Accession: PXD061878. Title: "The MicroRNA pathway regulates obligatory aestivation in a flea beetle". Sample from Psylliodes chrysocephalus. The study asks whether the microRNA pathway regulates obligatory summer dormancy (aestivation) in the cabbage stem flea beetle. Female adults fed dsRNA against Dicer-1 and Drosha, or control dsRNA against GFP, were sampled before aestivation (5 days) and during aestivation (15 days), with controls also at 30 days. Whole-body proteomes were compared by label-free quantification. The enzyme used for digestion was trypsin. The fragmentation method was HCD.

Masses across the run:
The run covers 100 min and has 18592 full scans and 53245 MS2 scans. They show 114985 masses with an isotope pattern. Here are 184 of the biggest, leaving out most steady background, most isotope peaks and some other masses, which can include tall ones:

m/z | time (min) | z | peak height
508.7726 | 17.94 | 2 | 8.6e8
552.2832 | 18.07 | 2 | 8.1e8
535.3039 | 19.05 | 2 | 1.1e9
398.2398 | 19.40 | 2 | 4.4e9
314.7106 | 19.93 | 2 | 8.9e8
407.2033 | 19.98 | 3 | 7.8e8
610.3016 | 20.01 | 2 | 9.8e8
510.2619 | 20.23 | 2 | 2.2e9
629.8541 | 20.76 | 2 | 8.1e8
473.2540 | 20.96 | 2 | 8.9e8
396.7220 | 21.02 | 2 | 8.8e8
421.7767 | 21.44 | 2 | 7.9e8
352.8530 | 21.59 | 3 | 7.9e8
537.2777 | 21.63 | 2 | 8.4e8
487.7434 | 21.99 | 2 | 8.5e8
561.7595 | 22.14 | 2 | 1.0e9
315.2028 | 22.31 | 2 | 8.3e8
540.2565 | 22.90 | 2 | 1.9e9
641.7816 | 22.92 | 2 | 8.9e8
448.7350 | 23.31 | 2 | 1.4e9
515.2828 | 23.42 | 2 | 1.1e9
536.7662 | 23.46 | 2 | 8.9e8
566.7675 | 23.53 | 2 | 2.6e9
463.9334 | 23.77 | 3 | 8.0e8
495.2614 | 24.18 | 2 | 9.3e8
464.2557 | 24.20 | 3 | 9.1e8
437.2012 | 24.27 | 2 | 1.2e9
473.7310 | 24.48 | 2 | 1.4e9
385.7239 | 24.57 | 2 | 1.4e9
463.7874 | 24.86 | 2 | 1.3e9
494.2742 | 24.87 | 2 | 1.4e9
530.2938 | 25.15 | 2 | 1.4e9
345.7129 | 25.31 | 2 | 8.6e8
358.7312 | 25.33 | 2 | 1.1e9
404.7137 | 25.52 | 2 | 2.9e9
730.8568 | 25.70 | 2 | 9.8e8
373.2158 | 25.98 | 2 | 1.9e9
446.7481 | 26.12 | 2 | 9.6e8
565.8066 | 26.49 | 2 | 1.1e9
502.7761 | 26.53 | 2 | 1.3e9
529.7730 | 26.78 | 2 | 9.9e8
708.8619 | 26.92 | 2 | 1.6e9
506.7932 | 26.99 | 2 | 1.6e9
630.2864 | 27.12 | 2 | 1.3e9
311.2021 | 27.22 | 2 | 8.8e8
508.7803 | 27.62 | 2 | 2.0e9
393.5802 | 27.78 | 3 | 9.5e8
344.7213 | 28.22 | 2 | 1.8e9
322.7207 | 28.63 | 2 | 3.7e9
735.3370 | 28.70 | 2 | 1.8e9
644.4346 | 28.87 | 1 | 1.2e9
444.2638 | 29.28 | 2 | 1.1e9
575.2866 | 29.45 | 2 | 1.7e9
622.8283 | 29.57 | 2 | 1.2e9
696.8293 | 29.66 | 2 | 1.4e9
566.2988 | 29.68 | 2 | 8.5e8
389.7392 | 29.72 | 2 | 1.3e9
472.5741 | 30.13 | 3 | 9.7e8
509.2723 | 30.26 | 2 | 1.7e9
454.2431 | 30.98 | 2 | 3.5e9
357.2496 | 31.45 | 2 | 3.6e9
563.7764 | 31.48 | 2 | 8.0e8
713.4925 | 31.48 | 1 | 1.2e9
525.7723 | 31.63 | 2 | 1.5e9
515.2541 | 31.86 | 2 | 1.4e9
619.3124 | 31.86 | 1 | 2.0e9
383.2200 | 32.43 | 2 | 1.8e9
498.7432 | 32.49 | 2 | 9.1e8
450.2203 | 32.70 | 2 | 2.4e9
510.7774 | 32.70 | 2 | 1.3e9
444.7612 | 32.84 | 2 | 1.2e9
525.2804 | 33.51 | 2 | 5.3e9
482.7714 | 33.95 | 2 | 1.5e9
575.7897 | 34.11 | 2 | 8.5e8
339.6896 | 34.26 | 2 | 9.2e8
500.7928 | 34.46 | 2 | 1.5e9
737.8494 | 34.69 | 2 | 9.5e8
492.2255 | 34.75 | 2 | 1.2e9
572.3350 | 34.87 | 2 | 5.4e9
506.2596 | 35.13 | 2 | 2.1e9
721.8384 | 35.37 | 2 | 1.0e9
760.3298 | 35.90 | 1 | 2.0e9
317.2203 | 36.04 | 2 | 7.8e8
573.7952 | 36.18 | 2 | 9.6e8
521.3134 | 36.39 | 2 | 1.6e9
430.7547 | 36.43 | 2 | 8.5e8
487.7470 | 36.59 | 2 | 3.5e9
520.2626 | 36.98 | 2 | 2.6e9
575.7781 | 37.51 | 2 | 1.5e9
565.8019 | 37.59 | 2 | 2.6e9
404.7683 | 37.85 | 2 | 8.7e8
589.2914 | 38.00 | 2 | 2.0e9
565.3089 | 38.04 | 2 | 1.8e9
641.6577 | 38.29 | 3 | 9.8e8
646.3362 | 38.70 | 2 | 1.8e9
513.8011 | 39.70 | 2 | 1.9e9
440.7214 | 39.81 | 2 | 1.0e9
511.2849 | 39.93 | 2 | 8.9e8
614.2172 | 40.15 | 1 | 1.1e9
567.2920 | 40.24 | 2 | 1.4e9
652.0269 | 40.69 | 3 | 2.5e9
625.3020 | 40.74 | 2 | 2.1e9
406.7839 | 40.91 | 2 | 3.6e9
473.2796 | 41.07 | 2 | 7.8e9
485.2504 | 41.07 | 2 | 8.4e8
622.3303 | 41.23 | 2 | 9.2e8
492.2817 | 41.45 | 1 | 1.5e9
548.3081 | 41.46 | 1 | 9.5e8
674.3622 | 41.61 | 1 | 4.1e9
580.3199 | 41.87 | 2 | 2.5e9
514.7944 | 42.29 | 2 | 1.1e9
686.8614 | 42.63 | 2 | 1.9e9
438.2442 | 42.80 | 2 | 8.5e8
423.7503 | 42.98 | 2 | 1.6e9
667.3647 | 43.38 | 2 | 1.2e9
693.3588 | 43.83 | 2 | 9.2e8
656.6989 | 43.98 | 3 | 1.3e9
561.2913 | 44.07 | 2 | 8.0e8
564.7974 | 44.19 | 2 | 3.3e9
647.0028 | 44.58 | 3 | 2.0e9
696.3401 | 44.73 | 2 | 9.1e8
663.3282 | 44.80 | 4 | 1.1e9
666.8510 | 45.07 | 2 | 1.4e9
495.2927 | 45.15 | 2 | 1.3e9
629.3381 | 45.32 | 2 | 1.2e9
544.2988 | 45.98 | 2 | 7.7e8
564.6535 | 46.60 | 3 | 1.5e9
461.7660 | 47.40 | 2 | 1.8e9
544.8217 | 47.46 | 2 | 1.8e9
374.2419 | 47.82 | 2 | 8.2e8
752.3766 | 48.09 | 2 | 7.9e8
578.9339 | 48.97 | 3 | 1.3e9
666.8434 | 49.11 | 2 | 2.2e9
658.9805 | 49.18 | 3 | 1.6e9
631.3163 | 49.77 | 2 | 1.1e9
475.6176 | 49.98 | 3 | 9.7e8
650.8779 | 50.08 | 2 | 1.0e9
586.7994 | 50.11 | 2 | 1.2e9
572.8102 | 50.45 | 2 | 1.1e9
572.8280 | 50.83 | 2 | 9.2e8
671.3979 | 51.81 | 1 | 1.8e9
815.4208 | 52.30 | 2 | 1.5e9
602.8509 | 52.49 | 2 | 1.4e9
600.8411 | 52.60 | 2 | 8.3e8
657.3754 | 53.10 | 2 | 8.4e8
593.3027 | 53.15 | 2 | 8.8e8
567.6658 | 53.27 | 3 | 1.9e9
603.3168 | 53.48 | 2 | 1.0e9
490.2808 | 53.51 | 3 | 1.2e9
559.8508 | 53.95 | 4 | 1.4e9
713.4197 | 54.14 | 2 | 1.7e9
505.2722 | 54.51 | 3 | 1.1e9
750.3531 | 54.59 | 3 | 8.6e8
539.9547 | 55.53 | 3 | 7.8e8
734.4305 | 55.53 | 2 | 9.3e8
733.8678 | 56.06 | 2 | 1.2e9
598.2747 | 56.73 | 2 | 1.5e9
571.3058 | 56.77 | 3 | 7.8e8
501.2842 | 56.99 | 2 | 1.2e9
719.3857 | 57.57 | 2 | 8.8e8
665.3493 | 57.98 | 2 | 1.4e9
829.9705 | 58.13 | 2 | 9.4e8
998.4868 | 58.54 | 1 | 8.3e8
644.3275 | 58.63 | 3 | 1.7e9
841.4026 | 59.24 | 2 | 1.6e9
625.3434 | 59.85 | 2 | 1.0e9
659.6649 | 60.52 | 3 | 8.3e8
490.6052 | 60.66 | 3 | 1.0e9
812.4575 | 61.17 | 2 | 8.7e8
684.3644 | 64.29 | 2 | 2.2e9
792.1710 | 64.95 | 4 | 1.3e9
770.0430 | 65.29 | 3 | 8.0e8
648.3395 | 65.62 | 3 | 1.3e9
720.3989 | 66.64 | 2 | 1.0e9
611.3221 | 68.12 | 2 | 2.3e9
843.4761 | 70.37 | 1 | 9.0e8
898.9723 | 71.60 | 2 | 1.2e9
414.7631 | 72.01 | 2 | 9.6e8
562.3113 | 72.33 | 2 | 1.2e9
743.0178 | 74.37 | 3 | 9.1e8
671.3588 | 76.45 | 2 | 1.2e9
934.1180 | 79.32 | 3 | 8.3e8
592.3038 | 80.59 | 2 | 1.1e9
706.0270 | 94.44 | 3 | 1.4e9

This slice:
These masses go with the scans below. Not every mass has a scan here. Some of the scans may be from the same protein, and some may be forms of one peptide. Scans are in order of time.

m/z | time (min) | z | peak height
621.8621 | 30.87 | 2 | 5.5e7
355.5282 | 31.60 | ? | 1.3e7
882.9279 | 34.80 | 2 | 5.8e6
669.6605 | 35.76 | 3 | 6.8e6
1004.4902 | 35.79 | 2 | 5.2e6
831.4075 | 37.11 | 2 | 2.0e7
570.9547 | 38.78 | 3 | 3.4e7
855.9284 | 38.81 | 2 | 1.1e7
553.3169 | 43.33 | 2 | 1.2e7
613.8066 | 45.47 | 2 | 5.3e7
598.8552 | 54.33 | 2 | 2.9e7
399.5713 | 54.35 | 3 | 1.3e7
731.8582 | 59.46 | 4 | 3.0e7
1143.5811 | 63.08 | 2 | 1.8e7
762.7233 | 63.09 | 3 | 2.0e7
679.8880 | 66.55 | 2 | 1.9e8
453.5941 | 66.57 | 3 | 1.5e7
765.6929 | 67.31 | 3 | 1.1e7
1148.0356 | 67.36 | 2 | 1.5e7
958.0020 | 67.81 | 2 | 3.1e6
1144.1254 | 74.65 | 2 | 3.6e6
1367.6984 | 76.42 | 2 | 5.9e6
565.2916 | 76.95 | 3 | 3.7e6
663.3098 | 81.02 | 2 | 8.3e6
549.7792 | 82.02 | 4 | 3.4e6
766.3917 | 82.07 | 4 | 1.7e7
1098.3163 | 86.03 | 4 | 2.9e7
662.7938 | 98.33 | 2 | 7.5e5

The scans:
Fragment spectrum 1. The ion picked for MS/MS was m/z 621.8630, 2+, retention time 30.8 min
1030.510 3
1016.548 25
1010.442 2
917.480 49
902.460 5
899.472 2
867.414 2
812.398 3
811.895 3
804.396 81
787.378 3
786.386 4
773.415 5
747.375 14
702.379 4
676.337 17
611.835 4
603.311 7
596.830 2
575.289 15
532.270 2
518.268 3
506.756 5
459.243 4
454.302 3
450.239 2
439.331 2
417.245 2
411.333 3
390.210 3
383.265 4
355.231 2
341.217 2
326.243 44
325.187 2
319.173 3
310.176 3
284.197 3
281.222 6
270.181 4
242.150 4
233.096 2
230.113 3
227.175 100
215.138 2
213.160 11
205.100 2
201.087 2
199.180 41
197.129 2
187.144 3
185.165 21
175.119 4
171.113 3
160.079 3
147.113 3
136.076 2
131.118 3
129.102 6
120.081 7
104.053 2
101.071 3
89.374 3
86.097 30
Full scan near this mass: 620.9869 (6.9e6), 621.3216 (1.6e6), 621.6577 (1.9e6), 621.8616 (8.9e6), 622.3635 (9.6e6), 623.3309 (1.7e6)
Peak assignments: 86.097 (imm L/I), 101.071 (imm Q), 171.113 (int(IG)), 175.119 (y1), 185.165 (int(LV-28)), 199.180 (a2), 213.160 (int(LV)), 227.175 (b2), 230.113 (int(GAT)), 242.150 (int(IGA)), 270.181 (int(VIG)), 319.173 (y3), 326.243 (b3), 341.217 (int(VIGA)), 383.265 (int(LVIG)), 390.210 (y4), 411.333 (a4), 439.331 (b4), 450.239 (y10-18(2+)), 459.243 (y10(2+)), 518.268 (y5), 575.289 (y6), 676.337 (y7), 747.375 (y8), 786.386 (y9-18), 804.396 (y9), 899.472 (y10-18), 917.480 (y10), 1016.548 (y11)
Best match: ILVIGATGQAGSR
Chance of being right: 0.99
From: NAD(P)-binding domain-containing protein (PSYICH_LOCUS11810, A0A9P0D575)

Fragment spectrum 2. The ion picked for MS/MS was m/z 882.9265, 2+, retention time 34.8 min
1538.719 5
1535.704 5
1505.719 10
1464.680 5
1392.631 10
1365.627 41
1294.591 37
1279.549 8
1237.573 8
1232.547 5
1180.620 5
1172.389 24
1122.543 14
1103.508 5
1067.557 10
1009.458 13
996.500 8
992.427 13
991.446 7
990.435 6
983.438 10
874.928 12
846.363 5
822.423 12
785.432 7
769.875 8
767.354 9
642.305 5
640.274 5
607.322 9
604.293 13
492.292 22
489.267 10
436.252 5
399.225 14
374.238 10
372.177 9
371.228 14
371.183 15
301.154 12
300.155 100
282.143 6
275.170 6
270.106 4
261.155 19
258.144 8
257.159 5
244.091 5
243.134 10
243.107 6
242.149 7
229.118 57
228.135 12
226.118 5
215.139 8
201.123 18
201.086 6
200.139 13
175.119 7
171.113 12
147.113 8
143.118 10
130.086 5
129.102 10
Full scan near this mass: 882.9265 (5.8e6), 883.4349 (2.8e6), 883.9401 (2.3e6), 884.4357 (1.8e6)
Peak assignments: 129.102 (y1-18), 130.086 (y1-17), 143.118 (int(AV-28)), 147.113 (y1), 171.113 (int(AV)), 200.139 (int(VQ-28)), 201.086 (int(EA)), 201.123 (a2), 228.135 (int(VQ)), 229.118 (b2), 242.149 (int(IQ)), 243.107 (int(QN)), 244.091 (int(AGD)), 257.159 (y2-18), 258.144 (y2-17), 275.170 (y2), 282.143 (b3-18), 300.155 (b3), 371.228 (a4), 374.238 (y3), 399.225 (b4), 489.267 (y4), 604.293 (y5), 642.305 (b7), 767.354 (y6), 991.446 (y8-18), 992.427 (y8-17), 1009.458 (y8), 1122.543 (y9), 1237.573 (y10), 1294.591 (y11), 1365.627 (y12), 1464.680 (y13)
Best match: VEAVAGDIQNYDDVQK at M+1
Chance of being right: 0.99
From: NAD(P)-binding domain-containing protein (PSYICH_LOCUS11810, A0A9P0D575)

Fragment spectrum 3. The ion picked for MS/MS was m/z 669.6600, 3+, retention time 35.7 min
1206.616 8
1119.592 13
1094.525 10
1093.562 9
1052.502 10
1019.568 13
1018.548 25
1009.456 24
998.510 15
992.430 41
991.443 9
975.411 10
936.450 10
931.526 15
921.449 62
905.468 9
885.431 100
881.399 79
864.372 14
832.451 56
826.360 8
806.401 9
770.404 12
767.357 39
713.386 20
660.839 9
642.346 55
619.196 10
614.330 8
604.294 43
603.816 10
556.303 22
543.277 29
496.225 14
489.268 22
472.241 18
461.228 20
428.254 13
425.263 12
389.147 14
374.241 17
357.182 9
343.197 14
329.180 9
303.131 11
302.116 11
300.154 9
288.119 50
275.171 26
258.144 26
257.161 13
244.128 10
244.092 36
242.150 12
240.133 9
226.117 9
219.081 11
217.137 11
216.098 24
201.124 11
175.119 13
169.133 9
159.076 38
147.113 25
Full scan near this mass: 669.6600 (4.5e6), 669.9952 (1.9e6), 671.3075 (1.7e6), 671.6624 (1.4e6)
Peak assignments: 147.113 (y1), 226.117 (b2-18), 242.150 (int(IQ)), 244.092 (int(AGD)), 244.128 (b2), 257.161 (y2-18), 258.144 (y2-17), 275.171 (y2), 300.154 (int(VEA)), 343.197 (b3), 374.241 (y3), 472.241 (b4), 489.268 (y4), 496.225 (y8-18(2+)), 543.277 (b5), 604.294 (y5), 642.346 (b6), 713.386 (b7), 767.357 (y6), 770.404 (b8), 864.372 (y7-17), 881.399 (y7), 885.431 (b9), 991.443 (y8-18), 992.430 (y8-17), 998.510 (b10), 1009.456 (y8)
Best match: DKVEAVAGDIQNYDDVQK
Chance of being right: 0.99
From: NAD(P)-binding domain-containing protein (PSYICH_LOCUS11810, A0A9P0D575)

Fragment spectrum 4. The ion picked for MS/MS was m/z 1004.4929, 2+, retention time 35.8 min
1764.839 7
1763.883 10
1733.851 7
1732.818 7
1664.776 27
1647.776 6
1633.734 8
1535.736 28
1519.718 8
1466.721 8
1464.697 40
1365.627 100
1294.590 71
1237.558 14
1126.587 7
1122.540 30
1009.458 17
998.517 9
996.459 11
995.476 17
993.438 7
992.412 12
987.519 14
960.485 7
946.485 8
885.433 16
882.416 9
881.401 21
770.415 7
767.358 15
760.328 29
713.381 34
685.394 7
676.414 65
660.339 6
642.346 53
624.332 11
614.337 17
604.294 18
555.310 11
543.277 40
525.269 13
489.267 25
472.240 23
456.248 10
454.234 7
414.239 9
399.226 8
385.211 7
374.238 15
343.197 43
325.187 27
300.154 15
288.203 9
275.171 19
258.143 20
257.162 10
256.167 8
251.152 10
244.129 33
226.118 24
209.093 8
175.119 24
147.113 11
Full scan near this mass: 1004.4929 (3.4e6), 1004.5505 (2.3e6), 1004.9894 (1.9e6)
Peak assignments: 147.113 (y1), 226.118 (b2-18), 244.129 (b2), 257.162 (y2-18), 258.143 (y2-17), 275.171 (y2), 300.154 (int(VEA)), 325.187 (b3-18), 343.197 (b3), 374.238 (y3), 399.226 (int(VEAV)), 454.234 (b4-18), 472.240 (b4), 489.267 (y4), 525.269 (b5-18), 543.277 (b5), 604.294 (y5), 624.332 (b6-18), 642.346 (b6), 713.381 (b7), 767.358 (y6), 881.401 (y7), 885.433 (b9), 995.476 (p-17(2+)), 998.517 (b10), 1009.458 (y8), 1122.540 (y9), 1237.558 (y10), 1294.590 (y11), 1365.627 (y12), 1464.697 (y13), 1535.736 (y14), 1633.734 (b15), 1664.776 (y15)
Best match: DKVEAVAGDIQNYDDVQK at M+1
Chance of being right: 0.99
From: NAD(P)-binding domain-containing protein (PSYICH_LOCUS11810, A0A9P0D575)

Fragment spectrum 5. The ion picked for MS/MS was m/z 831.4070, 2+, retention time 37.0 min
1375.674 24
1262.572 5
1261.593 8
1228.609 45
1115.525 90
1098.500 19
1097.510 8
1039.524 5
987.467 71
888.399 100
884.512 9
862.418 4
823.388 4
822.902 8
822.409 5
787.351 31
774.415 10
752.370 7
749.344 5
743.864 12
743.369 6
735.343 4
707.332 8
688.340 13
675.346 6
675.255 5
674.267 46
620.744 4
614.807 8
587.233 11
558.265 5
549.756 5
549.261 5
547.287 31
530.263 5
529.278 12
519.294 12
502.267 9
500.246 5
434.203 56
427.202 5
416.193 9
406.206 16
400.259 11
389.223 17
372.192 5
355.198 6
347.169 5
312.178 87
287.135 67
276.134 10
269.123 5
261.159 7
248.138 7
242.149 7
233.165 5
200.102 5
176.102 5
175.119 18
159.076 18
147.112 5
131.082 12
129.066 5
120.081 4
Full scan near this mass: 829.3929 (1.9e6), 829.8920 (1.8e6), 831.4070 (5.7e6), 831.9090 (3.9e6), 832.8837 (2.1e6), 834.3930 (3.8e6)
Peak assignments: 120.081 (imm F), 131.082 (a2), 159.076 (b2), 175.119 (y1), 200.102 (int(AQ)), 233.165 (int(FL-28)), 242.149 (int(LQ)), 248.138 (int(QF-28)), 261.159 (int(FL)), 269.123 (b3-18), 276.134 (int(QF)), 287.135 (b3), 312.178 (y2), 347.169 (int(AQF)), 406.206 (a4), 416.193 (b4-18), 427.202 (y3), 434.203 (b4), 519.294 (a5), 529.278 (b5-18), 530.263 (b5-17), 547.287 (b5), 549.261 (y9-18(2+)), 549.756 (y9-17(2+)), 558.265 (y9(2+)), 587.233 (y4), 614.807 (y10(2+)), 674.267 (y5), 675.346 (b6), 688.340 (y11(2+)), 735.343 (b13-18(2+)), 743.369 (y12-18(2+)), 743.864 (y12-17(2+)), 752.370 (y12(2+)), 774.415 (b7), 787.351 (y6), 888.399 (y7), 987.467 (y8), 1097.510 (y9-18), 1098.500 (y9-17), 1115.525 (y9), 1228.609 (y10), 1375.674 (y11)
Best match: SAQFLQVTLSC[Carbamidomethyl]DHR
Chance of being right: 0.99
From: dihydrolipoyllysine-residue acetyltransferase (PSYICH_LOCUS13433, A0A9P0D801)

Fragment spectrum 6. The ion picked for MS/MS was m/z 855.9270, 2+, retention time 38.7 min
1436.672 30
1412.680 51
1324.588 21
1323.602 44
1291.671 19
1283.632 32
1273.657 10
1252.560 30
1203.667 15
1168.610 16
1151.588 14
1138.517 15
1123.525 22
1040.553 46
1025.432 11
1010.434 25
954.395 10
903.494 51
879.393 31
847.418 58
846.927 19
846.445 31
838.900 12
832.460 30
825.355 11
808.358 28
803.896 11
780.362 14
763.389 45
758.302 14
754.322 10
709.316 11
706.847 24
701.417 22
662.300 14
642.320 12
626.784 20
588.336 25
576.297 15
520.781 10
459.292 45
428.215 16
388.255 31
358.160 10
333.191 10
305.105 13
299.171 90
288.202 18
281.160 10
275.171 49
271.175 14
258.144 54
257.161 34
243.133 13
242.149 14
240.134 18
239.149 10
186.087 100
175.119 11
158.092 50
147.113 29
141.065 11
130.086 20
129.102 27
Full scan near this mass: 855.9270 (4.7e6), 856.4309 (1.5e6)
Peak assignments: 129.102 (y1-18), 130.086 (y1-17), 147.113 (y1), 158.092 (a2), 186.087 (b2), 242.149 (int(LQ)), 243.133 (int(IE)), 257.161 (y2-18), 258.144 (y2-17), 271.175 (a3), 275.171 (y2), 281.160 (b3-18), 299.171 (b3), 358.160 (int(IED)), 388.255 (y3), 428.215 (b4), 459.292 (y4), 520.781 (y9(2+)), 576.297 (y10-17(2+)), 588.336 (y5), 626.784 (b11(2+)), 642.320 (y11(2+)), 662.300 (b12(2+)), 701.417 (y6), 706.847 (y12(2+)), 763.389 (y13(2+)), 780.362 (a7), 808.358 (b7), 832.460 (y7), 846.927 (p-18(2+)), 847.418 (p-17(2+)), 879.393 (b8), 903.494 (y8), 1010.434 (b9), 1040.553 (y9), 1123.525 (b10), 1151.588 (y10-17), 1168.610 (y10), 1252.560 (b11), 1283.632 (y11), 1323.602 (b12), 1412.680 (y12), 1436.672 (b13)
Best match: NAIEDQHAMLEALQK
Chance of being right: 0.99
From: NAD(P)-binding domain-containing protein (PSYICH_LOCUS11810, A0A9P0D575)

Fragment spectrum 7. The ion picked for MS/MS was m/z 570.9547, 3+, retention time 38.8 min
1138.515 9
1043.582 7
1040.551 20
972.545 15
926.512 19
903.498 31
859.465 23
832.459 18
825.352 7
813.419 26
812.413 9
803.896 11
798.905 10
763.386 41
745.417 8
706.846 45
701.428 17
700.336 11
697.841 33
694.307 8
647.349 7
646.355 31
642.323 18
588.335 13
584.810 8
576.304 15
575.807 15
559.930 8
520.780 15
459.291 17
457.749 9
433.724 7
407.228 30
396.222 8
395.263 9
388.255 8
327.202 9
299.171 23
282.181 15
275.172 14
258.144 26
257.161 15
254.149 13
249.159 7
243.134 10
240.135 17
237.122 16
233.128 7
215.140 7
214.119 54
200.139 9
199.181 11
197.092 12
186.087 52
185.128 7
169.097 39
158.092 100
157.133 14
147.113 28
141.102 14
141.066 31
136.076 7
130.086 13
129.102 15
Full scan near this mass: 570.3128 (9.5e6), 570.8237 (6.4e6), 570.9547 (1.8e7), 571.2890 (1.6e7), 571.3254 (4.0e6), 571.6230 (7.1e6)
The same neutral mass as scan 6, in a different charge state and at about the same time. Shared peaks include that scan's y5, y7, y8, y9, y9(2+), y11(2+), y12(2+) and y13(2+).
Peak assignments: 129.102 (y1-18), 130.086 (y1-17), 147.113 (y1), 157.133 (int(AI-28)), 158.092 (a2), 185.128 (int(AI)), 186.087 (b2), 215.140 (int(IE-28)), 243.134 (int(IE)), 257.161 (y2-18), 258.144 (y2-17), 275.172 (y2), 299.171 (b3), 388.255 (y3), 459.291 (y4), 520.780 (y9(2+)), 575.807 (y10-18(2+)), 576.304 (y10-18(2+) isotope), 584.810 (y10(2+)), 588.335 (y5), 642.323 (y11(2+)), 697.841 (y12-18(2+)), 706.846 (y12(2+)), 763.386 (y13(2+)), 798.905 (y14(2+)), 832.459 (y7), 903.498 (y8), 1040.551 (y9)
Best match: NAIEDQHAMLEALQK
Chance of being right: 0.99
From: NAD(P)-binding domain-containing protein (PSYICH_LOCUS11810, A0A9P0D575)

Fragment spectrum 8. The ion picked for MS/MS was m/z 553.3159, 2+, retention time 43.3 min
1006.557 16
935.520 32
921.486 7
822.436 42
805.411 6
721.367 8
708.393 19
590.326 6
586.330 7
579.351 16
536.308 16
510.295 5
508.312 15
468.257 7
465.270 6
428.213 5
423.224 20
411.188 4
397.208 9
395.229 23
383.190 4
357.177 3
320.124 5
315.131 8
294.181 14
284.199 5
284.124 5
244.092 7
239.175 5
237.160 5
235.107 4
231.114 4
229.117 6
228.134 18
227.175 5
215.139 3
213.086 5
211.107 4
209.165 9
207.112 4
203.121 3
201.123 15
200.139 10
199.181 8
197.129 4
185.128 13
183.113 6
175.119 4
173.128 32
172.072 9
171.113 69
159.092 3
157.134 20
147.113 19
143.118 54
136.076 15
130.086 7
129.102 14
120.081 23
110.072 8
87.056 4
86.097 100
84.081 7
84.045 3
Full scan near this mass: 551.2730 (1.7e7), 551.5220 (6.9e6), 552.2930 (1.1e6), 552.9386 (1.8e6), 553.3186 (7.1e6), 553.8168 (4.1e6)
Peak assignments: 84.045 (imm E-18), 84.081 (imm K-17), 86.097 (imm L/I), 87.056 (imm N), 120.081 (imm F), 129.102 (y1-18), 130.086 (y1-17), 143.118 (a2), 147.113 (y1), 157.134 (int(AL-28)), 171.113 (b2), 185.128 (int(AL)), 197.129 (int(LT-18)), 200.139 (int(LN-28)), 215.139 (int(LT)), 228.134 (int(LN)), 244.092 (int(NE)), 284.199 (b3), 294.181 (y2), 315.131 (int(NEA)), 357.177 (int(LNE)), 395.229 (y3), 428.213 (int(ALNE)), 508.312 (y4), 579.351 (y5), 708.393 (y6), 805.411 (y7-17), 822.436 (y7), 935.520 (y8), 1006.557 (y9)
Best match: VALNEALTFK
Chance of being right: 0.99
From: Signal recognition particle subunit SRP72 (PSYICH_LOCUS4512, A0A9P0CRX6)

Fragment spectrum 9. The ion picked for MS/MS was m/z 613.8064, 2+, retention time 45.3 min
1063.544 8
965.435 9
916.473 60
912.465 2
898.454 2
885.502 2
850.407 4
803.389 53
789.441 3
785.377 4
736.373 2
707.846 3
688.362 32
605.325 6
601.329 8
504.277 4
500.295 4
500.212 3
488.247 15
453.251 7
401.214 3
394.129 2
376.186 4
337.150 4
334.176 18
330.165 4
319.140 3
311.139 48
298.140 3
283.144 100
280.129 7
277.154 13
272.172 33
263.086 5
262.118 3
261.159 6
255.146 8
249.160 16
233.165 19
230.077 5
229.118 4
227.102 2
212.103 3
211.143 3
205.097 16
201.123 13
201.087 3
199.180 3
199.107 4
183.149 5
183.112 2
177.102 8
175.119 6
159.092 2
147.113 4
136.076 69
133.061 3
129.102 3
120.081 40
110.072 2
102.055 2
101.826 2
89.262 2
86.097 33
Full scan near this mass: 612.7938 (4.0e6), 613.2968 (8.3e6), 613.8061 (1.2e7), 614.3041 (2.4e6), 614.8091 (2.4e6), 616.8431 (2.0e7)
Peak assignments: 86.097 (imm L/I), 102.055 (imm E), 120.081 (imm F), 136.076 (imm Y), 175.119 (y1), 183.112 (int(SL-18)), 199.107 (int(EP-28)), 201.123 (int(SL)), 227.102 (int(EP)), 229.118 (int(ID)), 233.165 (int(FI-28)), 255.146 (y2-17), 261.159 (int(FI)), 272.172 (y2), 283.144 (a2), 311.139 (b2), 330.165 (int(LSE)), 376.186 (int(FID)), 401.214 (y3), 488.247 (y4), 601.329 (y5), 688.362 (y6), 785.377 (y7-18), 803.389 (y7), 898.454 (y8-18), 916.473 (y8), 1063.544 (y9)
Best match: YFIDSLSEPR
Chance of being right: 0.99
From: NAD(P)-binding domain-containing protein (PSYICH_LOCUS11810, A0A9P0D575)

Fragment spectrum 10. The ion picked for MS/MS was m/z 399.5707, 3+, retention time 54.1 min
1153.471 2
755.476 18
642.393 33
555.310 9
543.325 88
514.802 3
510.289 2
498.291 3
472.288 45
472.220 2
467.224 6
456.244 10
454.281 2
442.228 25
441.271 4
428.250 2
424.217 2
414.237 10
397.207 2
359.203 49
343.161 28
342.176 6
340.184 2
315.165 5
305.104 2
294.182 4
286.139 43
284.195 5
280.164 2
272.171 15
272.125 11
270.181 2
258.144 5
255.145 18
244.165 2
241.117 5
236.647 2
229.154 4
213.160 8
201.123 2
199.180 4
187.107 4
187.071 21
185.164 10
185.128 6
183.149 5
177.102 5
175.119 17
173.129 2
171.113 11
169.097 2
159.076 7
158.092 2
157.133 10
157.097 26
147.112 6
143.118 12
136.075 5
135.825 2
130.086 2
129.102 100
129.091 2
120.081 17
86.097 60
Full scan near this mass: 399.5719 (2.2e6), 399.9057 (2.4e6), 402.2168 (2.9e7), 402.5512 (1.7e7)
Peak assignments: 86.097 (imm L/I), 129.102 (a2), 143.118 (int(AV-28)), 157.097 (b2), 157.133 (int(AI-28)), 158.092 (y1-17), 159.076 (int(DA-28)), 171.113 (int(AV)), 173.129 (int(IS-28)), 175.119 (y1), 185.128 (int(AI)), 185.164 (int(VI-28)), 187.071 (int(DA)), 201.123 (int(IS)), 213.160 (int(VI)), 236.647 (y4(2+)), 255.145 (y2-17), 272.125 (b3), 272.171 (y2), 284.195 (int(AVI)), 286.139 (int(VDA)), 315.165 (a4), 342.176 (y3-17), 343.161 (b4), 359.203 (y3), 414.237 (a5), 424.217 (b5-18), 442.228 (b5), 454.281 (y4-18), 472.288 (y4), 543.325 (y5), 555.310 (b6), 642.393 (y6), 755.476 (y7)
Best match: GVDAVIVAISPR
Chance of being right: 0.99
From: NAD(P)-binding domain-containing protein (PSYICH_LOCUS11810, A0A9P0D575)

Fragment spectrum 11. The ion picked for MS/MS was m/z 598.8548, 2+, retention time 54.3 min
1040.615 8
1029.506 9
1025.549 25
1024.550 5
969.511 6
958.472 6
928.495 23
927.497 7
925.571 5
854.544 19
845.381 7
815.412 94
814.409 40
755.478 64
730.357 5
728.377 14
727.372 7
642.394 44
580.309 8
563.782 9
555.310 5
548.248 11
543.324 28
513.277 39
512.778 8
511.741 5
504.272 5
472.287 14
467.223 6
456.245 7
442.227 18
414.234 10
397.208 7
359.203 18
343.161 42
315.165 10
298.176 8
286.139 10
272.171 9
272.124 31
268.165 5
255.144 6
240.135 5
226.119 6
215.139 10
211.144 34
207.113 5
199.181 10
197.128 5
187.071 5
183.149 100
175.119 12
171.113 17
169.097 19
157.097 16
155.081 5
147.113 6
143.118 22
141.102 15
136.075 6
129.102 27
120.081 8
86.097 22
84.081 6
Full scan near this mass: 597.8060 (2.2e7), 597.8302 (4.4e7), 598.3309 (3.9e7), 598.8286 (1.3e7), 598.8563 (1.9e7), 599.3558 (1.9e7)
Same neutral mass as scan 10, at another charge and at about the same time. Recurring here: that scan's b6, y1, y2, y3, y4, y5, y6 and y7.
Peak assignments: 86.097 (imm L/I), 129.102 (a2), 157.097 (b2), 175.119 (y1), 255.144 (y2-17), 272.124 (b3), 272.171 (y2), 286.139 (int(VDA)), 298.176 (int(ISP)), 315.165 (a4), 343.161 (b4), 359.203 (y3), 414.234 (a5), 442.227 (b5), 472.287 (y4), 543.324 (y5), 555.310 (b6), 642.394 (y6), 755.478 (y7), 854.544 (y8), 1040.615 (y10)
Best match: GVDAVIVAISPR
Chance of being right: 0.99
From: NAD(P)-binding domain-containing protein (PSYICH_LOCUS11810, A0A9P0D575)
Probably co-isolated: VAPISFLYER/2 at m/z 597.83, with 171.113 (b2), 268.165 (b3), 467.223 (y3), 580.309 (y4), 727.372 (y5), 814.409 (y6), 927.497 (y7), 1024.550 (y8)

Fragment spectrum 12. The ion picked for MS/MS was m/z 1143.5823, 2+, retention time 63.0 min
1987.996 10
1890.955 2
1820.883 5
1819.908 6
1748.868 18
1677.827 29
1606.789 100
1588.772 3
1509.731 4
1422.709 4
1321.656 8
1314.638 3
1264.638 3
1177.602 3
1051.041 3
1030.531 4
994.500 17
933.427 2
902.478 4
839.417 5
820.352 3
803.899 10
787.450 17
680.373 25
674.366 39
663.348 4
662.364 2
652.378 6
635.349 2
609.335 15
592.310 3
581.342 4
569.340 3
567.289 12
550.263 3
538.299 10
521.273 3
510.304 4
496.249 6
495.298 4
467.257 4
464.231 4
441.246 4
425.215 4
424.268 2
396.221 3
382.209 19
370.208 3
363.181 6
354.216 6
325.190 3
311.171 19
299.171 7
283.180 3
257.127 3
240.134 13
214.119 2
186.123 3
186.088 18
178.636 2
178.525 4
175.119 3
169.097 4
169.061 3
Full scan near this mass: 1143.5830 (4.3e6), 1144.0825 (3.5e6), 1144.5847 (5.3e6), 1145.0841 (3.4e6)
Peak assignments: 169.061 (b2-17), 169.097 (int(PA)), 175.119 (y1), 186.088 (b2), 214.119 (int(AAA)), 240.134 (int(PAA)), 299.171 (b3), 311.171 (int(PAAA)), 363.181 (y3), 382.209 (int(PAAAA)), 396.221 (b4), 464.231 (y4), 467.257 (b5), 510.304 (a6), 521.273 (b6-17), 538.299 (b6), 581.342 (a7), 592.310 (b7-17), 609.335 (b7), 652.378 (a8), 662.364 (b8-18), 663.348 (b8-17), 674.366 (y6), 680.373 (b8), 787.450 (y7), 803.899 (y15(2+)), 839.417 (y16(2+)), 902.478 (y8), 994.500 (y20(2+)), 1030.531 (y9), 1051.041 (y21(2+)), 1177.602 (y10), 1264.638 (y11), 1321.656 (y12), 1422.709 (y13), 1509.731 (y14), 1588.772 (y15-18), 1606.789 (y15), 1677.827 (y16), 1748.868 (y17), 1819.908 (y18), 1987.996 (y20)
Best match: GQLPAAAAPSTGSFQDIPLTGMR
Chance of being right: 0.99
From: dihydrolipoyllysine-residue acetyltransferase (PSYICH_LOCUS13433, A0A9P0D801)

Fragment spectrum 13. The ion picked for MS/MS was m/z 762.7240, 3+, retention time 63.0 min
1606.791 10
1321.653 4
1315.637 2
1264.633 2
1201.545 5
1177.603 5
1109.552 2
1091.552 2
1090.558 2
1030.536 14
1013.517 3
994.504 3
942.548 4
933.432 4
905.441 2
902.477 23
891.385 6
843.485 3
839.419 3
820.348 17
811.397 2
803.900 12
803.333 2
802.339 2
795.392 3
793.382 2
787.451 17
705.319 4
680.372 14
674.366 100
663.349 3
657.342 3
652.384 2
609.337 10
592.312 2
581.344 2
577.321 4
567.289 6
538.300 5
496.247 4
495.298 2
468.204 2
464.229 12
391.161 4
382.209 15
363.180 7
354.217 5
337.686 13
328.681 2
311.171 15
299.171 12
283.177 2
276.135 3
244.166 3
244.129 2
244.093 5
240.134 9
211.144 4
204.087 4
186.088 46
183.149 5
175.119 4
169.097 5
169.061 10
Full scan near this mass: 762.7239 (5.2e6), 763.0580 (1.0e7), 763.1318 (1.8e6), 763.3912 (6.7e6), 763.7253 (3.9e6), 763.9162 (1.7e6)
The same neutral mass as scan 12, in a different charge state and at about the same time. The peaks in common include that scan's y9, y10, y11, y12, y15, y15(2+), y16(2+) and y20(2+).
Peak assignments: 169.061 (b2-17), 169.097 (int(PA)), 175.119 (y1), 183.149 (int(LP-28)), 186.088 (b2), 211.144 (int(LP)), 240.134 (int(PAA)), 244.093 (int(QD)), 276.135 (int(FQ)), 299.171 (b3), 311.171 (int(PAAA)), 328.681 (y6-18(2+)), 337.686 (y6(2+)), 363.180 (y3), 382.209 (int(PAAAA)), 391.161 (int(FQD)), 464.229 (y4), 538.300 (b6), 581.344 (a7), 592.312 (b7-17), 609.337 (b7), 657.342 (y6-17), 663.349 (b8-17), 674.366 (y6), 680.372 (b8), 787.451 (y7), 795.392 (y15-17(2+)), 803.900 (y15(2+)), 839.419 (y16(2+)), 902.477 (y8), 994.504 (y20(2+)), 1013.517 (y9-17), 1030.536 (y9), 1091.552 (b13-18), 1109.552 (b13), 1177.603 (y10), 1264.633 (y11), 1321.653 (y12), 1606.791 (y15)
Best match: GQLPAAAAPSTGSFQDIPLTGMR
Chance of being right: 0.99
From: dihydrolipoyllysine-residue acetyltransferase (PSYICH_LOCUS13433, A0A9P0D801)

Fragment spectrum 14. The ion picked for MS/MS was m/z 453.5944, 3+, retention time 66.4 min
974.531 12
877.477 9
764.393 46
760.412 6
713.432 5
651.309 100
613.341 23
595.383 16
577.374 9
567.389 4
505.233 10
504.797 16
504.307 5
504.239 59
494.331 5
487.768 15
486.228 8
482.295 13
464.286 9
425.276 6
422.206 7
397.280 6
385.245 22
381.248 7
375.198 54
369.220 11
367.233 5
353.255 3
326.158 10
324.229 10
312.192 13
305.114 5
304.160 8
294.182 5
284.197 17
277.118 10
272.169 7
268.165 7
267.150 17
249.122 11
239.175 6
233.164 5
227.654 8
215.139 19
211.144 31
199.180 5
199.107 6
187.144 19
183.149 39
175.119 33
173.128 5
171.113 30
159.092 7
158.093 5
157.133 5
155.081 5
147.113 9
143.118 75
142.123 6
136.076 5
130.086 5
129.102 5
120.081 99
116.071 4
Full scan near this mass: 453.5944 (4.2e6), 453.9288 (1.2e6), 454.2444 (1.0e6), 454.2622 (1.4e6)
Peak assignments: 120.081 (imm F), 143.118 (a2), 158.093 (y1-17), 171.113 (b2), 175.119 (y1), 183.149 (int(PI-28)), 187.144 (int(IT-28)), 199.107 (int(TP)), 211.144 (int(PI)), 215.139 (int(IT)), 249.122 (int(FE-28)), 277.118 (int(FE)), 284.197 (b3), 294.182 (int(ITP-18)), 304.160 (y2), 312.192 (int(ITP)), 324.229 (int(PII)), 326.158 (y5(2+)), 367.233 (b4-18), 375.198 (y3), 385.245 (b4), 425.276 (int(LITP)), 464.286 (b5-18), 482.295 (b5), 486.228 (y4-18), 487.768 (y8(2+)), 504.239 (y4), 567.389 (a6), 577.374 (b6-18), 595.383 (b6), 651.309 (y5), 764.393 (y6), 877.477 (y7), 974.531 (y8)
Best match: GLITPIIFEAER
Chance of being right: 0.99
From: dihydrolipoyllysine-residue acetyltransferase (PSYICH_LOCUS13433, A0A9P0D801)

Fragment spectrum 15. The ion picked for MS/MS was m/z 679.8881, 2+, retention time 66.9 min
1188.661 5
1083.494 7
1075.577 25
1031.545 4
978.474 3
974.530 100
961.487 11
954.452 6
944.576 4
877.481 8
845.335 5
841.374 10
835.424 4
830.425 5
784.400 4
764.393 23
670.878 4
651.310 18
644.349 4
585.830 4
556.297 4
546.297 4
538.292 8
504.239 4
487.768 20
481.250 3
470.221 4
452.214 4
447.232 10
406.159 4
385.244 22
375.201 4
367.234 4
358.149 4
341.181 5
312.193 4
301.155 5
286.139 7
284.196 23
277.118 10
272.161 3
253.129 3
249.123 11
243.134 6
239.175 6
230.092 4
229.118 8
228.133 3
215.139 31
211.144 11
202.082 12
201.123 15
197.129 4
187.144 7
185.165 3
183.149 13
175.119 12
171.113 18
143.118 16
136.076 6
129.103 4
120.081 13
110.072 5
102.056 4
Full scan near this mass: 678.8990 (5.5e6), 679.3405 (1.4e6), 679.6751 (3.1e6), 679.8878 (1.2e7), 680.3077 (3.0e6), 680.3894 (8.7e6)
The same neutral mass as scan 14, in a different charge state and at about the same time. Recurring here: scan 14's y1, y3, y4, y5, y6, y7, y8 and y8(2+).
Peak assignments: 102.056 (imm E), 120.081 (imm F), 143.118 (a2), 171.113 (b2), 175.119 (y1), 183.149 (int(PI-28)), 187.144 (int(IT-28)), 197.129 (int(IT-18)), 211.144 (int(PI)), 215.139 (int(IT)), 249.123 (int(FE-28)), 277.118 (int(FE)), 284.196 (b3), 312.193 (int(ITP)), 367.234 (b4-18), 375.201 (y3), 385.244 (b4), 487.768 (y8(2+)), 504.239 (y4), 538.292 (y9(2+)), 585.830 (y10-18(2+)), 651.310 (y5), 670.878 (p-18(2+)), 764.393 (y6), 877.481 (y7), 974.530 (y8), 1075.577 (y9), 1188.661 (y10)
Best match: GLITPIIFEAER
Chance of being right: 0.99
From: dihydrolipoyllysine-residue acetyltransferase (PSYICH_LOCUS13433, A0A9P0D801)

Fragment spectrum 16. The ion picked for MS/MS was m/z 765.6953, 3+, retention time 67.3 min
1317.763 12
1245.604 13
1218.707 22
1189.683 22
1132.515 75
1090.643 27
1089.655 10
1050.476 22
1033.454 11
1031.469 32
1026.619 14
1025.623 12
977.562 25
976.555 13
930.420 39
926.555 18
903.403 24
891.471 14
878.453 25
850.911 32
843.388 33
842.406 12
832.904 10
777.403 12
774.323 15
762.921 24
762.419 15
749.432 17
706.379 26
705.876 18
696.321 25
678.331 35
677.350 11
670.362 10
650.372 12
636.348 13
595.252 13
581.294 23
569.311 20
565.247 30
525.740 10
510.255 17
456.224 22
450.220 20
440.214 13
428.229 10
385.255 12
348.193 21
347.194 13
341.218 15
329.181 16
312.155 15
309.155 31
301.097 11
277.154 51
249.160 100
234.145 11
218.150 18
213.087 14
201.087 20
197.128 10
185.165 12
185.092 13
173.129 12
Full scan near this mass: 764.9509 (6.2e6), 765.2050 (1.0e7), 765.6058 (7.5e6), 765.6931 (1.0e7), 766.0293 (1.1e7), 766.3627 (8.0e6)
Peak assignments: 201.087 (int(EA)), 218.150 (y2), 249.160 (a2), 277.154 (b2), 309.155 (int(PPN)), 329.181 (y3-18), 347.194 (y3), 348.193 (b3), 456.224 (int(PPNF)), 510.255 (y4), 569.311 (int(PPNFI)), 581.294 (y5), 595.252 (b5), 696.321 (y6), 842.406 (y15-17(2+)), 843.388 (y7), 850.911 (y15(2+)), 903.403 (b8), 930.420 (y8), 1031.469 (y9), 1033.454 (b9-17), 1050.476 (b9), 1132.515 (y10), 1245.604 (y11)
Best match: YIASC[Carbamidomethyl]PPNFITTSFDAYEAK
Chance of being right: 0.99
From: NAD(P)-binding domain-containing protein (PSYICH_LOCUS11810, A0A9P0D575)

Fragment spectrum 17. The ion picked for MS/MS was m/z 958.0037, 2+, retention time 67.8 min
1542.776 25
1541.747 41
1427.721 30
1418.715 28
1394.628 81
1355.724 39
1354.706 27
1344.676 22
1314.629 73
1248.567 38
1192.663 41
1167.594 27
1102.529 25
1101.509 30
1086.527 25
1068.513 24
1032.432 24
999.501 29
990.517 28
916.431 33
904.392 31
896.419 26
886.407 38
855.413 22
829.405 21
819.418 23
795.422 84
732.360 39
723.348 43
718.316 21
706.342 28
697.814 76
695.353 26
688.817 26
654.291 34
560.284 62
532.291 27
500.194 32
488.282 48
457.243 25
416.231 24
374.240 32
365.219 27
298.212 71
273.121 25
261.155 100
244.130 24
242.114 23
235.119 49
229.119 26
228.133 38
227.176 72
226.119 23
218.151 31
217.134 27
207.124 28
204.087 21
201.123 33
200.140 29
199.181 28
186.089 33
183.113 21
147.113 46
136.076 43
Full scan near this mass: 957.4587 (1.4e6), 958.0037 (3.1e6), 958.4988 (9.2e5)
Peak assignments: 136.076 (imm Y), 147.113 (y1), 244.130 (y2-17), 261.155 (y2), 374.240 (y3), 488.282 (y4), 532.291 (a5), 560.284 (b5), 695.353 (a6), 723.348 (b6), 795.422 (y13(2+)), 819.418 (b14-17(2+)), 886.407 (b7), 999.501 (b8), 1068.513 (b9-18), 1086.527 (b9), 1167.594 (b10-18), 1192.663 (y10), 1314.629 (b11), 1355.724 (y11), 1427.721 (b12)
Best match: [Gln->pyro-Glu]-QTIPHYYLSVEININK
Chance of being right: 0.99
From: dihydrolipoyllysine-residue acetyltransferase (PSYICH_LOCUS13433, A0A9P0D801)

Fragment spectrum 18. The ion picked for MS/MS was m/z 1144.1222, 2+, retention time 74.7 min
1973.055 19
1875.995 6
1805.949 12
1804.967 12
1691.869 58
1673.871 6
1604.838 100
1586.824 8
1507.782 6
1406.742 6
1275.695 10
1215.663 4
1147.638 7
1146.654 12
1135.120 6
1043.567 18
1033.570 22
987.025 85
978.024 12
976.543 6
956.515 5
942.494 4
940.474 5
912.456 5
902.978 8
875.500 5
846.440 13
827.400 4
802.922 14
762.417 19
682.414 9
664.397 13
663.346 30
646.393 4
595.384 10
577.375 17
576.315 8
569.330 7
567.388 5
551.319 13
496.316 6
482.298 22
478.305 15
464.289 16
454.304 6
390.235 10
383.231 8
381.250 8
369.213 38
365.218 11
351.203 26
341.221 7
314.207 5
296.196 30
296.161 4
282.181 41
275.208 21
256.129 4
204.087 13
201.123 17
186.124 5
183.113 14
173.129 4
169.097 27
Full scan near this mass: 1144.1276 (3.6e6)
Peak assignments: 169.097 (int(PA)), 173.129 (a2), 183.113 (b2-18), 201.123 (b2), 275.208 (y2), 282.181 (int(LPA)), 296.196 (b3-18), 314.207 (b3), 369.213 (int(PALS)), 383.231 (int(TLPA)), 390.235 (y3), 454.304 (a5), 464.289 (b5-18), 482.298 (b5), 567.388 (a6), 576.315 (y4), 577.375 (b6-18), 595.384 (b6), 663.346 (y5), 664.397 (b7-18), 682.414 (b7), 762.417 (y6), 802.922 (y14(2+)), 846.440 (y15(2+)), 875.500 (y7), 902.978 (y16(2+)), 976.543 (y8), 978.024 (y18-18(2+)), 987.025 (y18(2+)), 1033.570 (y9), 1043.567 (y19(2+)), 1135.120 (p-17(2+)), 1146.654 (y10), 1275.695 (y11), 1406.742 (y12), 1507.782 (y13), 1586.824 (y14-18), 1604.838 (y14), 1673.871 (y15-18), 1691.869 (y15), 1804.967 (y16), 1875.995 (y17), 1973.055 (y18)
Best match: VTLPALSPTMELGTIVSWDKK at M+1
Chance of being right: 0.99
From: dihydrolipoyllysine-residue acetyltransferase (PSYICH_LOCUS13433, A0A9P0D801)

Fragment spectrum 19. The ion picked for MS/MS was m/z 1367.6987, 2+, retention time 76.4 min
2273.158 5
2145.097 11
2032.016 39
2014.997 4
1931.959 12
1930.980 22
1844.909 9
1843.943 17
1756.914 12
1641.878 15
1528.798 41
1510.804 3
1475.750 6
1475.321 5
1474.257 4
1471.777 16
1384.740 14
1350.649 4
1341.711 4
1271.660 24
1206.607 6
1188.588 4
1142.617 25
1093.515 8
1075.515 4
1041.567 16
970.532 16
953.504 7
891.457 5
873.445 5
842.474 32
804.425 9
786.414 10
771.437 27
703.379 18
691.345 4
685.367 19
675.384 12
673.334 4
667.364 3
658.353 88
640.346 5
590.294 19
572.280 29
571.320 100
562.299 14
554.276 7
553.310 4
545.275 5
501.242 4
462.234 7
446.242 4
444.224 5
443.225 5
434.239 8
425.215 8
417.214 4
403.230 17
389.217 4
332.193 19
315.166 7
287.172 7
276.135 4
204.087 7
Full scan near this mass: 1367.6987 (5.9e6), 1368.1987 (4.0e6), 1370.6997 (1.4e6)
Peak assignments: 276.135 (int(FGA)), 287.172 (a4), 315.166 (b4), 332.193 (y3), 389.217 (int(LFGA)), 403.230 (y4), 425.215 (int(PAAGQ)), 434.239 (a5), 444.224 (b5-18), 462.234 (b5), 501.242 (b6-18), 562.299 (a7), 571.320 (y6), 572.280 (b7-18), 590.294 (b7), 640.346 (y7-18), 658.353 (y7), 675.384 (a8), 685.367 (b8-18), 703.379 (b8), 771.437 (y8), 786.414 (b9-18), 804.425 (b9), 842.474 (y9), 873.445 (b10-18), 891.457 (b10), 953.504 (y10-17), 970.532 (y10), 1041.567 (y11), 1075.515 (b12-18), 1093.515 (b12), 1142.617 (y12), 1188.588 (b13-18), 1206.607 (b13), 1271.660 (y13), 1350.649 (b15), 1384.740 (y14), 1471.777 (y15), 1528.798 (y16), 1641.878 (y17), 1756.914 (y18), 1843.943 (y19), 1930.980 (y20), 2014.997 (y21-17), 2032.016 (y21), 2145.097 (y22), 2273.158 (y24)
Best match: GSGLFGAITSSDLGSLETAQALSPAAGQK
Chance of being right: 0.99
From: dihydrolipoyllysine-residue acetyltransferase (PSYICH_LOCUS13433, A0A9P0D801)

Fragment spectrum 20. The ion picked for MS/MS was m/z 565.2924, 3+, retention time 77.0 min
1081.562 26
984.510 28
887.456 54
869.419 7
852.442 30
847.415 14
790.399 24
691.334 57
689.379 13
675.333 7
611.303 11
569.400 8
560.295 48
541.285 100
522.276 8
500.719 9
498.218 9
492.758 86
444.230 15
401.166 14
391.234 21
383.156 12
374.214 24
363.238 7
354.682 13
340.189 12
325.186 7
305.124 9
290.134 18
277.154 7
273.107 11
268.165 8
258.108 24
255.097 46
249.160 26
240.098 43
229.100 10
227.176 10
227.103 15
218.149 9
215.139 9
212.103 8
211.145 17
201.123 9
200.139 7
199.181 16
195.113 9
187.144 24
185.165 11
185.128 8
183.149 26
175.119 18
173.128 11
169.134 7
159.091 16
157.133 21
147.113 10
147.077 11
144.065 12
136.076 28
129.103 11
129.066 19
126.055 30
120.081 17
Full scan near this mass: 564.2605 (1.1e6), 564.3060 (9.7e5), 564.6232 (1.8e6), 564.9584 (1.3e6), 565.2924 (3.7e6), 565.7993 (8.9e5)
Peak assignments: none made
Best match: no reliable match

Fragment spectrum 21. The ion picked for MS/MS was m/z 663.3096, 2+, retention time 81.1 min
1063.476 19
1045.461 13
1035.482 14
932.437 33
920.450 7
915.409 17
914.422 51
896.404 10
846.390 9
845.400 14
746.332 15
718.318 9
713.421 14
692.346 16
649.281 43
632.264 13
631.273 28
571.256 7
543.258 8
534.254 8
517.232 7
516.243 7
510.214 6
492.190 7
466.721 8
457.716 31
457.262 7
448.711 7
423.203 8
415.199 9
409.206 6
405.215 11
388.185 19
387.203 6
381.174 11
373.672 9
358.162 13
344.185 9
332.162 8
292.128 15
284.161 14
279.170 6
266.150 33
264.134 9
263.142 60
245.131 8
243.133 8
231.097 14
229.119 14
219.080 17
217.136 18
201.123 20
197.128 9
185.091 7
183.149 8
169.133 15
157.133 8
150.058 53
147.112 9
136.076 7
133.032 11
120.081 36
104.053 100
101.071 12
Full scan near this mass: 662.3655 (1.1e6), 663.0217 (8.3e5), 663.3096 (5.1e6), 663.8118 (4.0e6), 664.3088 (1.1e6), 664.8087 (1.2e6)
Peak assignments: 101.071 (a1), 104.053 (imm M), 136.076 (imm Y), 150.058 (y1), 169.133 (int(PV-28)), 197.128 (int(PV)), 219.080 (int(SM)), 243.133 (int(LE)), 245.131 (y2-18), 263.142 (y2), 264.134 (a2), 266.150 (int(PVS-18)), 284.161 (int(PVS)), 292.128 (b2), 332.162 (int(SMI)), 358.162 (int(LED)), 387.203 (b3-18), 388.185 (b3-17), 405.215 (b3), 415.199 (int(PVSM)), 516.243 (b4-18), 517.232 (b4-17), 534.254 (b4), 631.273 (b5-18), 649.281 (b5), 746.332 (b6), 845.400 (b7), 914.422 (b8-18), 915.409 (b8-17), 932.437 (b8), 1035.482 (a9), 1045.461 (b9-18), 1063.476 (b9)
Best match: QYLEDPVSMIM
Chance of being right: 0.99
From: dihydrolipoyllysine-residue acetyltransferase (PSYICH_LOCUS13433, A0A9P0D801)

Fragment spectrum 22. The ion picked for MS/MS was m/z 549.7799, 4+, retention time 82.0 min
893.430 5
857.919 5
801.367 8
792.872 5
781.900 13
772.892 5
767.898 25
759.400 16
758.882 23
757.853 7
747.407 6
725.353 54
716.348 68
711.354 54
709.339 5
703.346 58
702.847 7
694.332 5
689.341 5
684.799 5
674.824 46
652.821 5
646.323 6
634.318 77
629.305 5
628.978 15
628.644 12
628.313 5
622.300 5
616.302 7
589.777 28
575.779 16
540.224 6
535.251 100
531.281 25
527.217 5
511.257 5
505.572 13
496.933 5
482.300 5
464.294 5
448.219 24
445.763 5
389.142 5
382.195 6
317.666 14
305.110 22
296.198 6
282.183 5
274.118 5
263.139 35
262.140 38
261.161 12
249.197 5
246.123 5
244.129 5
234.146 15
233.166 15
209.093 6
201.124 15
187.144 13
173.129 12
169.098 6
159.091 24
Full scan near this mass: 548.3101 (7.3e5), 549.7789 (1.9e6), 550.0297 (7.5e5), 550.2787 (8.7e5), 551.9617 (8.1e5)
Peak assignments: 159.091 (imm W), 173.129 (a2), 201.124 (b2), 244.129 (y2-18), 262.140 (y2), 282.183 (int(LPA)), 296.198 (b3-18), 317.666 (y5(2+)), 448.219 (y3), 464.294 (b5-18), 482.300 (b5), 535.251 (y4), 616.302 (y5-18), 634.318 (y5), 747.407 (y6), 757.853 (y13(2+)), 801.367 (y14(2+)), 857.919 (y15(2+)), 893.430 (y16(2+))
Best match: VTLPALSPTMELGTIVSWDK and a calcium ion in place of two protons (+37.947 Da), position not fixed by the fragments
Chance of being right: 0.90
From: dihydrolipoyllysine-residue acetyltransferase (PSYICH_LOCUS13433, A0A9P0D801)

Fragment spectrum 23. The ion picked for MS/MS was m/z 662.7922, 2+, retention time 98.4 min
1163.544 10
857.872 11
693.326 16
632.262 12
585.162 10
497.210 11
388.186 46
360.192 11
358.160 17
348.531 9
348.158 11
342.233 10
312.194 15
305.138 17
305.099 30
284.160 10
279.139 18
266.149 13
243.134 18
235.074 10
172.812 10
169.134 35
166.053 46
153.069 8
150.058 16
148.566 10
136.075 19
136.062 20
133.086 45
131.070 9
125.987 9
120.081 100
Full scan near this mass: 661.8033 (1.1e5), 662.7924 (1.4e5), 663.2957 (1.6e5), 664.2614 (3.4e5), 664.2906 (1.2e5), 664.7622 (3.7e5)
Peak assignments: 136.075 (imm Y), 166.053 (y1), 266.149 (int(PVS-18)), 279.139 (y2), 284.160 (int(PVS)), 358.160 (int(LED)), 360.192 (a3), 388.186 (b3), 497.210 (y4), 632.262 (b5), 693.326 (y6)
Best match: [Gln->pyro-Glu]-QYLEDPVSMIM[Oxidation]
Chance of being right: 0.95
From: dihydrolipoyllysine-residue acetyltransferase (PSYICH_LOCUS13433, A0A9P0D801)

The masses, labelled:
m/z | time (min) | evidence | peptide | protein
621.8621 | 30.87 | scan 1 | ILVIGATGQAGSR | NAD(P)-binding domain-containing protein (A0A9P0D575)
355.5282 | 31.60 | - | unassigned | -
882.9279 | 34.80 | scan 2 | VEAVAGDIQNYDDVQK at M+1 | NAD(P)-binding domain-containing protein (A0A9P0D575)
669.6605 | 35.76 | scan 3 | DKVEAVAGDIQNYDDVQK | NAD(P)-binding domain-containing protein (A0A9P0D575)
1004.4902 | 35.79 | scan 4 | DKVEAVAGDIQNYDDVQK at M+1 | NAD(P)-binding domain-containing protein (A0A9P0D575)
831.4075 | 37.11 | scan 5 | SAQFLQVTLSC[Carbamidomethyl]DHR | dihydrolipoyllysine-residue acetyltransferase (A0A9P0D801)
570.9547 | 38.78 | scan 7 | NAIEDQHAMLEALQK | NAD(P)-binding domain-containing protein (A0A9P0D575)
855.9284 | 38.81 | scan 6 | NAIEDQHAMLEALQK | NAD(P)-binding domain-containing protein (A0A9P0D575)
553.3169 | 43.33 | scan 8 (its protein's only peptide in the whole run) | VALNEALTFK | Signal recognition particle subunit SRP72 (A0A9P0CRX6) (rests on one peptide)
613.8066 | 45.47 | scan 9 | YFIDSLSEPR | NAD(P)-binding domain-containing protein (A0A9P0D575)
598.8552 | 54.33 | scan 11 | GVDAVIVAISPR | NAD(P)-binding domain-containing protein (A0A9P0D575)
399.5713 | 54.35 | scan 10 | GVDAVIVAISPR | NAD(P)-binding domain-containing protein (A0A9P0D575)
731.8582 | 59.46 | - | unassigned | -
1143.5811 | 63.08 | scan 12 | GQLPAAAAPSTGSFQDIPLTGMR | dihydrolipoyllysine-residue acetyltransferase (A0A9P0D801)
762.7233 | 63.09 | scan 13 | GQLPAAAAPSTGSFQDIPLTGMR | dihydrolipoyllysine-residue acetyltransferase (A0A9P0D801)
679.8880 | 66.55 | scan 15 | GLITPIIFEAER | dihydrolipoyllysine-residue acetyltransferase (A0A9P0D801)
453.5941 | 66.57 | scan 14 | GLITPIIFEAER | dihydrolipoyllysine-residue acetyltransferase (A0A9P0D801)
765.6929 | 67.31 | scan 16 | YIASC[Carbamidomethyl]PPNFITTSFDAYEAK | NAD(P)-binding domain-containing protein (A0A9P0D575)
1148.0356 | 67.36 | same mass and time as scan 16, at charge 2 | YIASC[Carbamidomethyl]PPNFITTSFDAYEAK | NAD(P)-binding domain-containing protein (A0A9P0D575)
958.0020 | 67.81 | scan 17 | [Gln->pyro-Glu]-QTIPHYYLSVEININK | dihydrolipoyllysine-residue acetyltransferase (A0A9P0D801)
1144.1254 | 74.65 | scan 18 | VTLPALSPTMELGTIVSWDKK at M+1 | dihydrolipoyllysine-residue acetyltransferase (A0A9P0D801)
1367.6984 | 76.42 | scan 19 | GSGLFGAITSSDLGSLETAQALSPAAGQK | dihydrolipoyllysine-residue acetyltransferase (A0A9P0D801)
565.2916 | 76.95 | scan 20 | unassigned | -
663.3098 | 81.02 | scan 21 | QYLEDPVSMIM | dihydrolipoyllysine-residue acetyltransferase (A0A9P0D801)
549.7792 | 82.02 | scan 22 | VTLPALSPTMELGTIVSWDK with a calcium ion in place of two protons (+37.947 Da) (unlocalised) | dihydrolipoyllysine-residue acetyltransferase (A0A9P0D801)
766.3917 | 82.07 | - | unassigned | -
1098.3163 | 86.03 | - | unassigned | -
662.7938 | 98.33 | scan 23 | [Gln->pyro-Glu]-QYLEDPVSMIM[Oxidation] | dihydrolipoyllysine-residue acetyltransferase (A0A9P0D801)

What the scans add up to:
- Scans 1, 2, 3, 4, 6, 7, 9, 10, 11 and 16: 7 peptides of NAD(P)-binding domain-containing protein (PSYICH_LOCUS11810, A0A9P0D575). These scans cover residues 36-48, 76-93, 97-108, 157-171, 176-195 and 220-229 of its 249 residues.
- Scans 5, 12, 13, 14, 15, 17, 18, 19, 21, 22 and 23: 8 peptides of dihydrolipoyllysine-residue acetyltransferase (PSYICH_LOCUS13433, A0A9P0D801). These scans cover residues 75-95, 236-287, 299-314, 379-390, 468-481 and 497-507 of its 507 residues.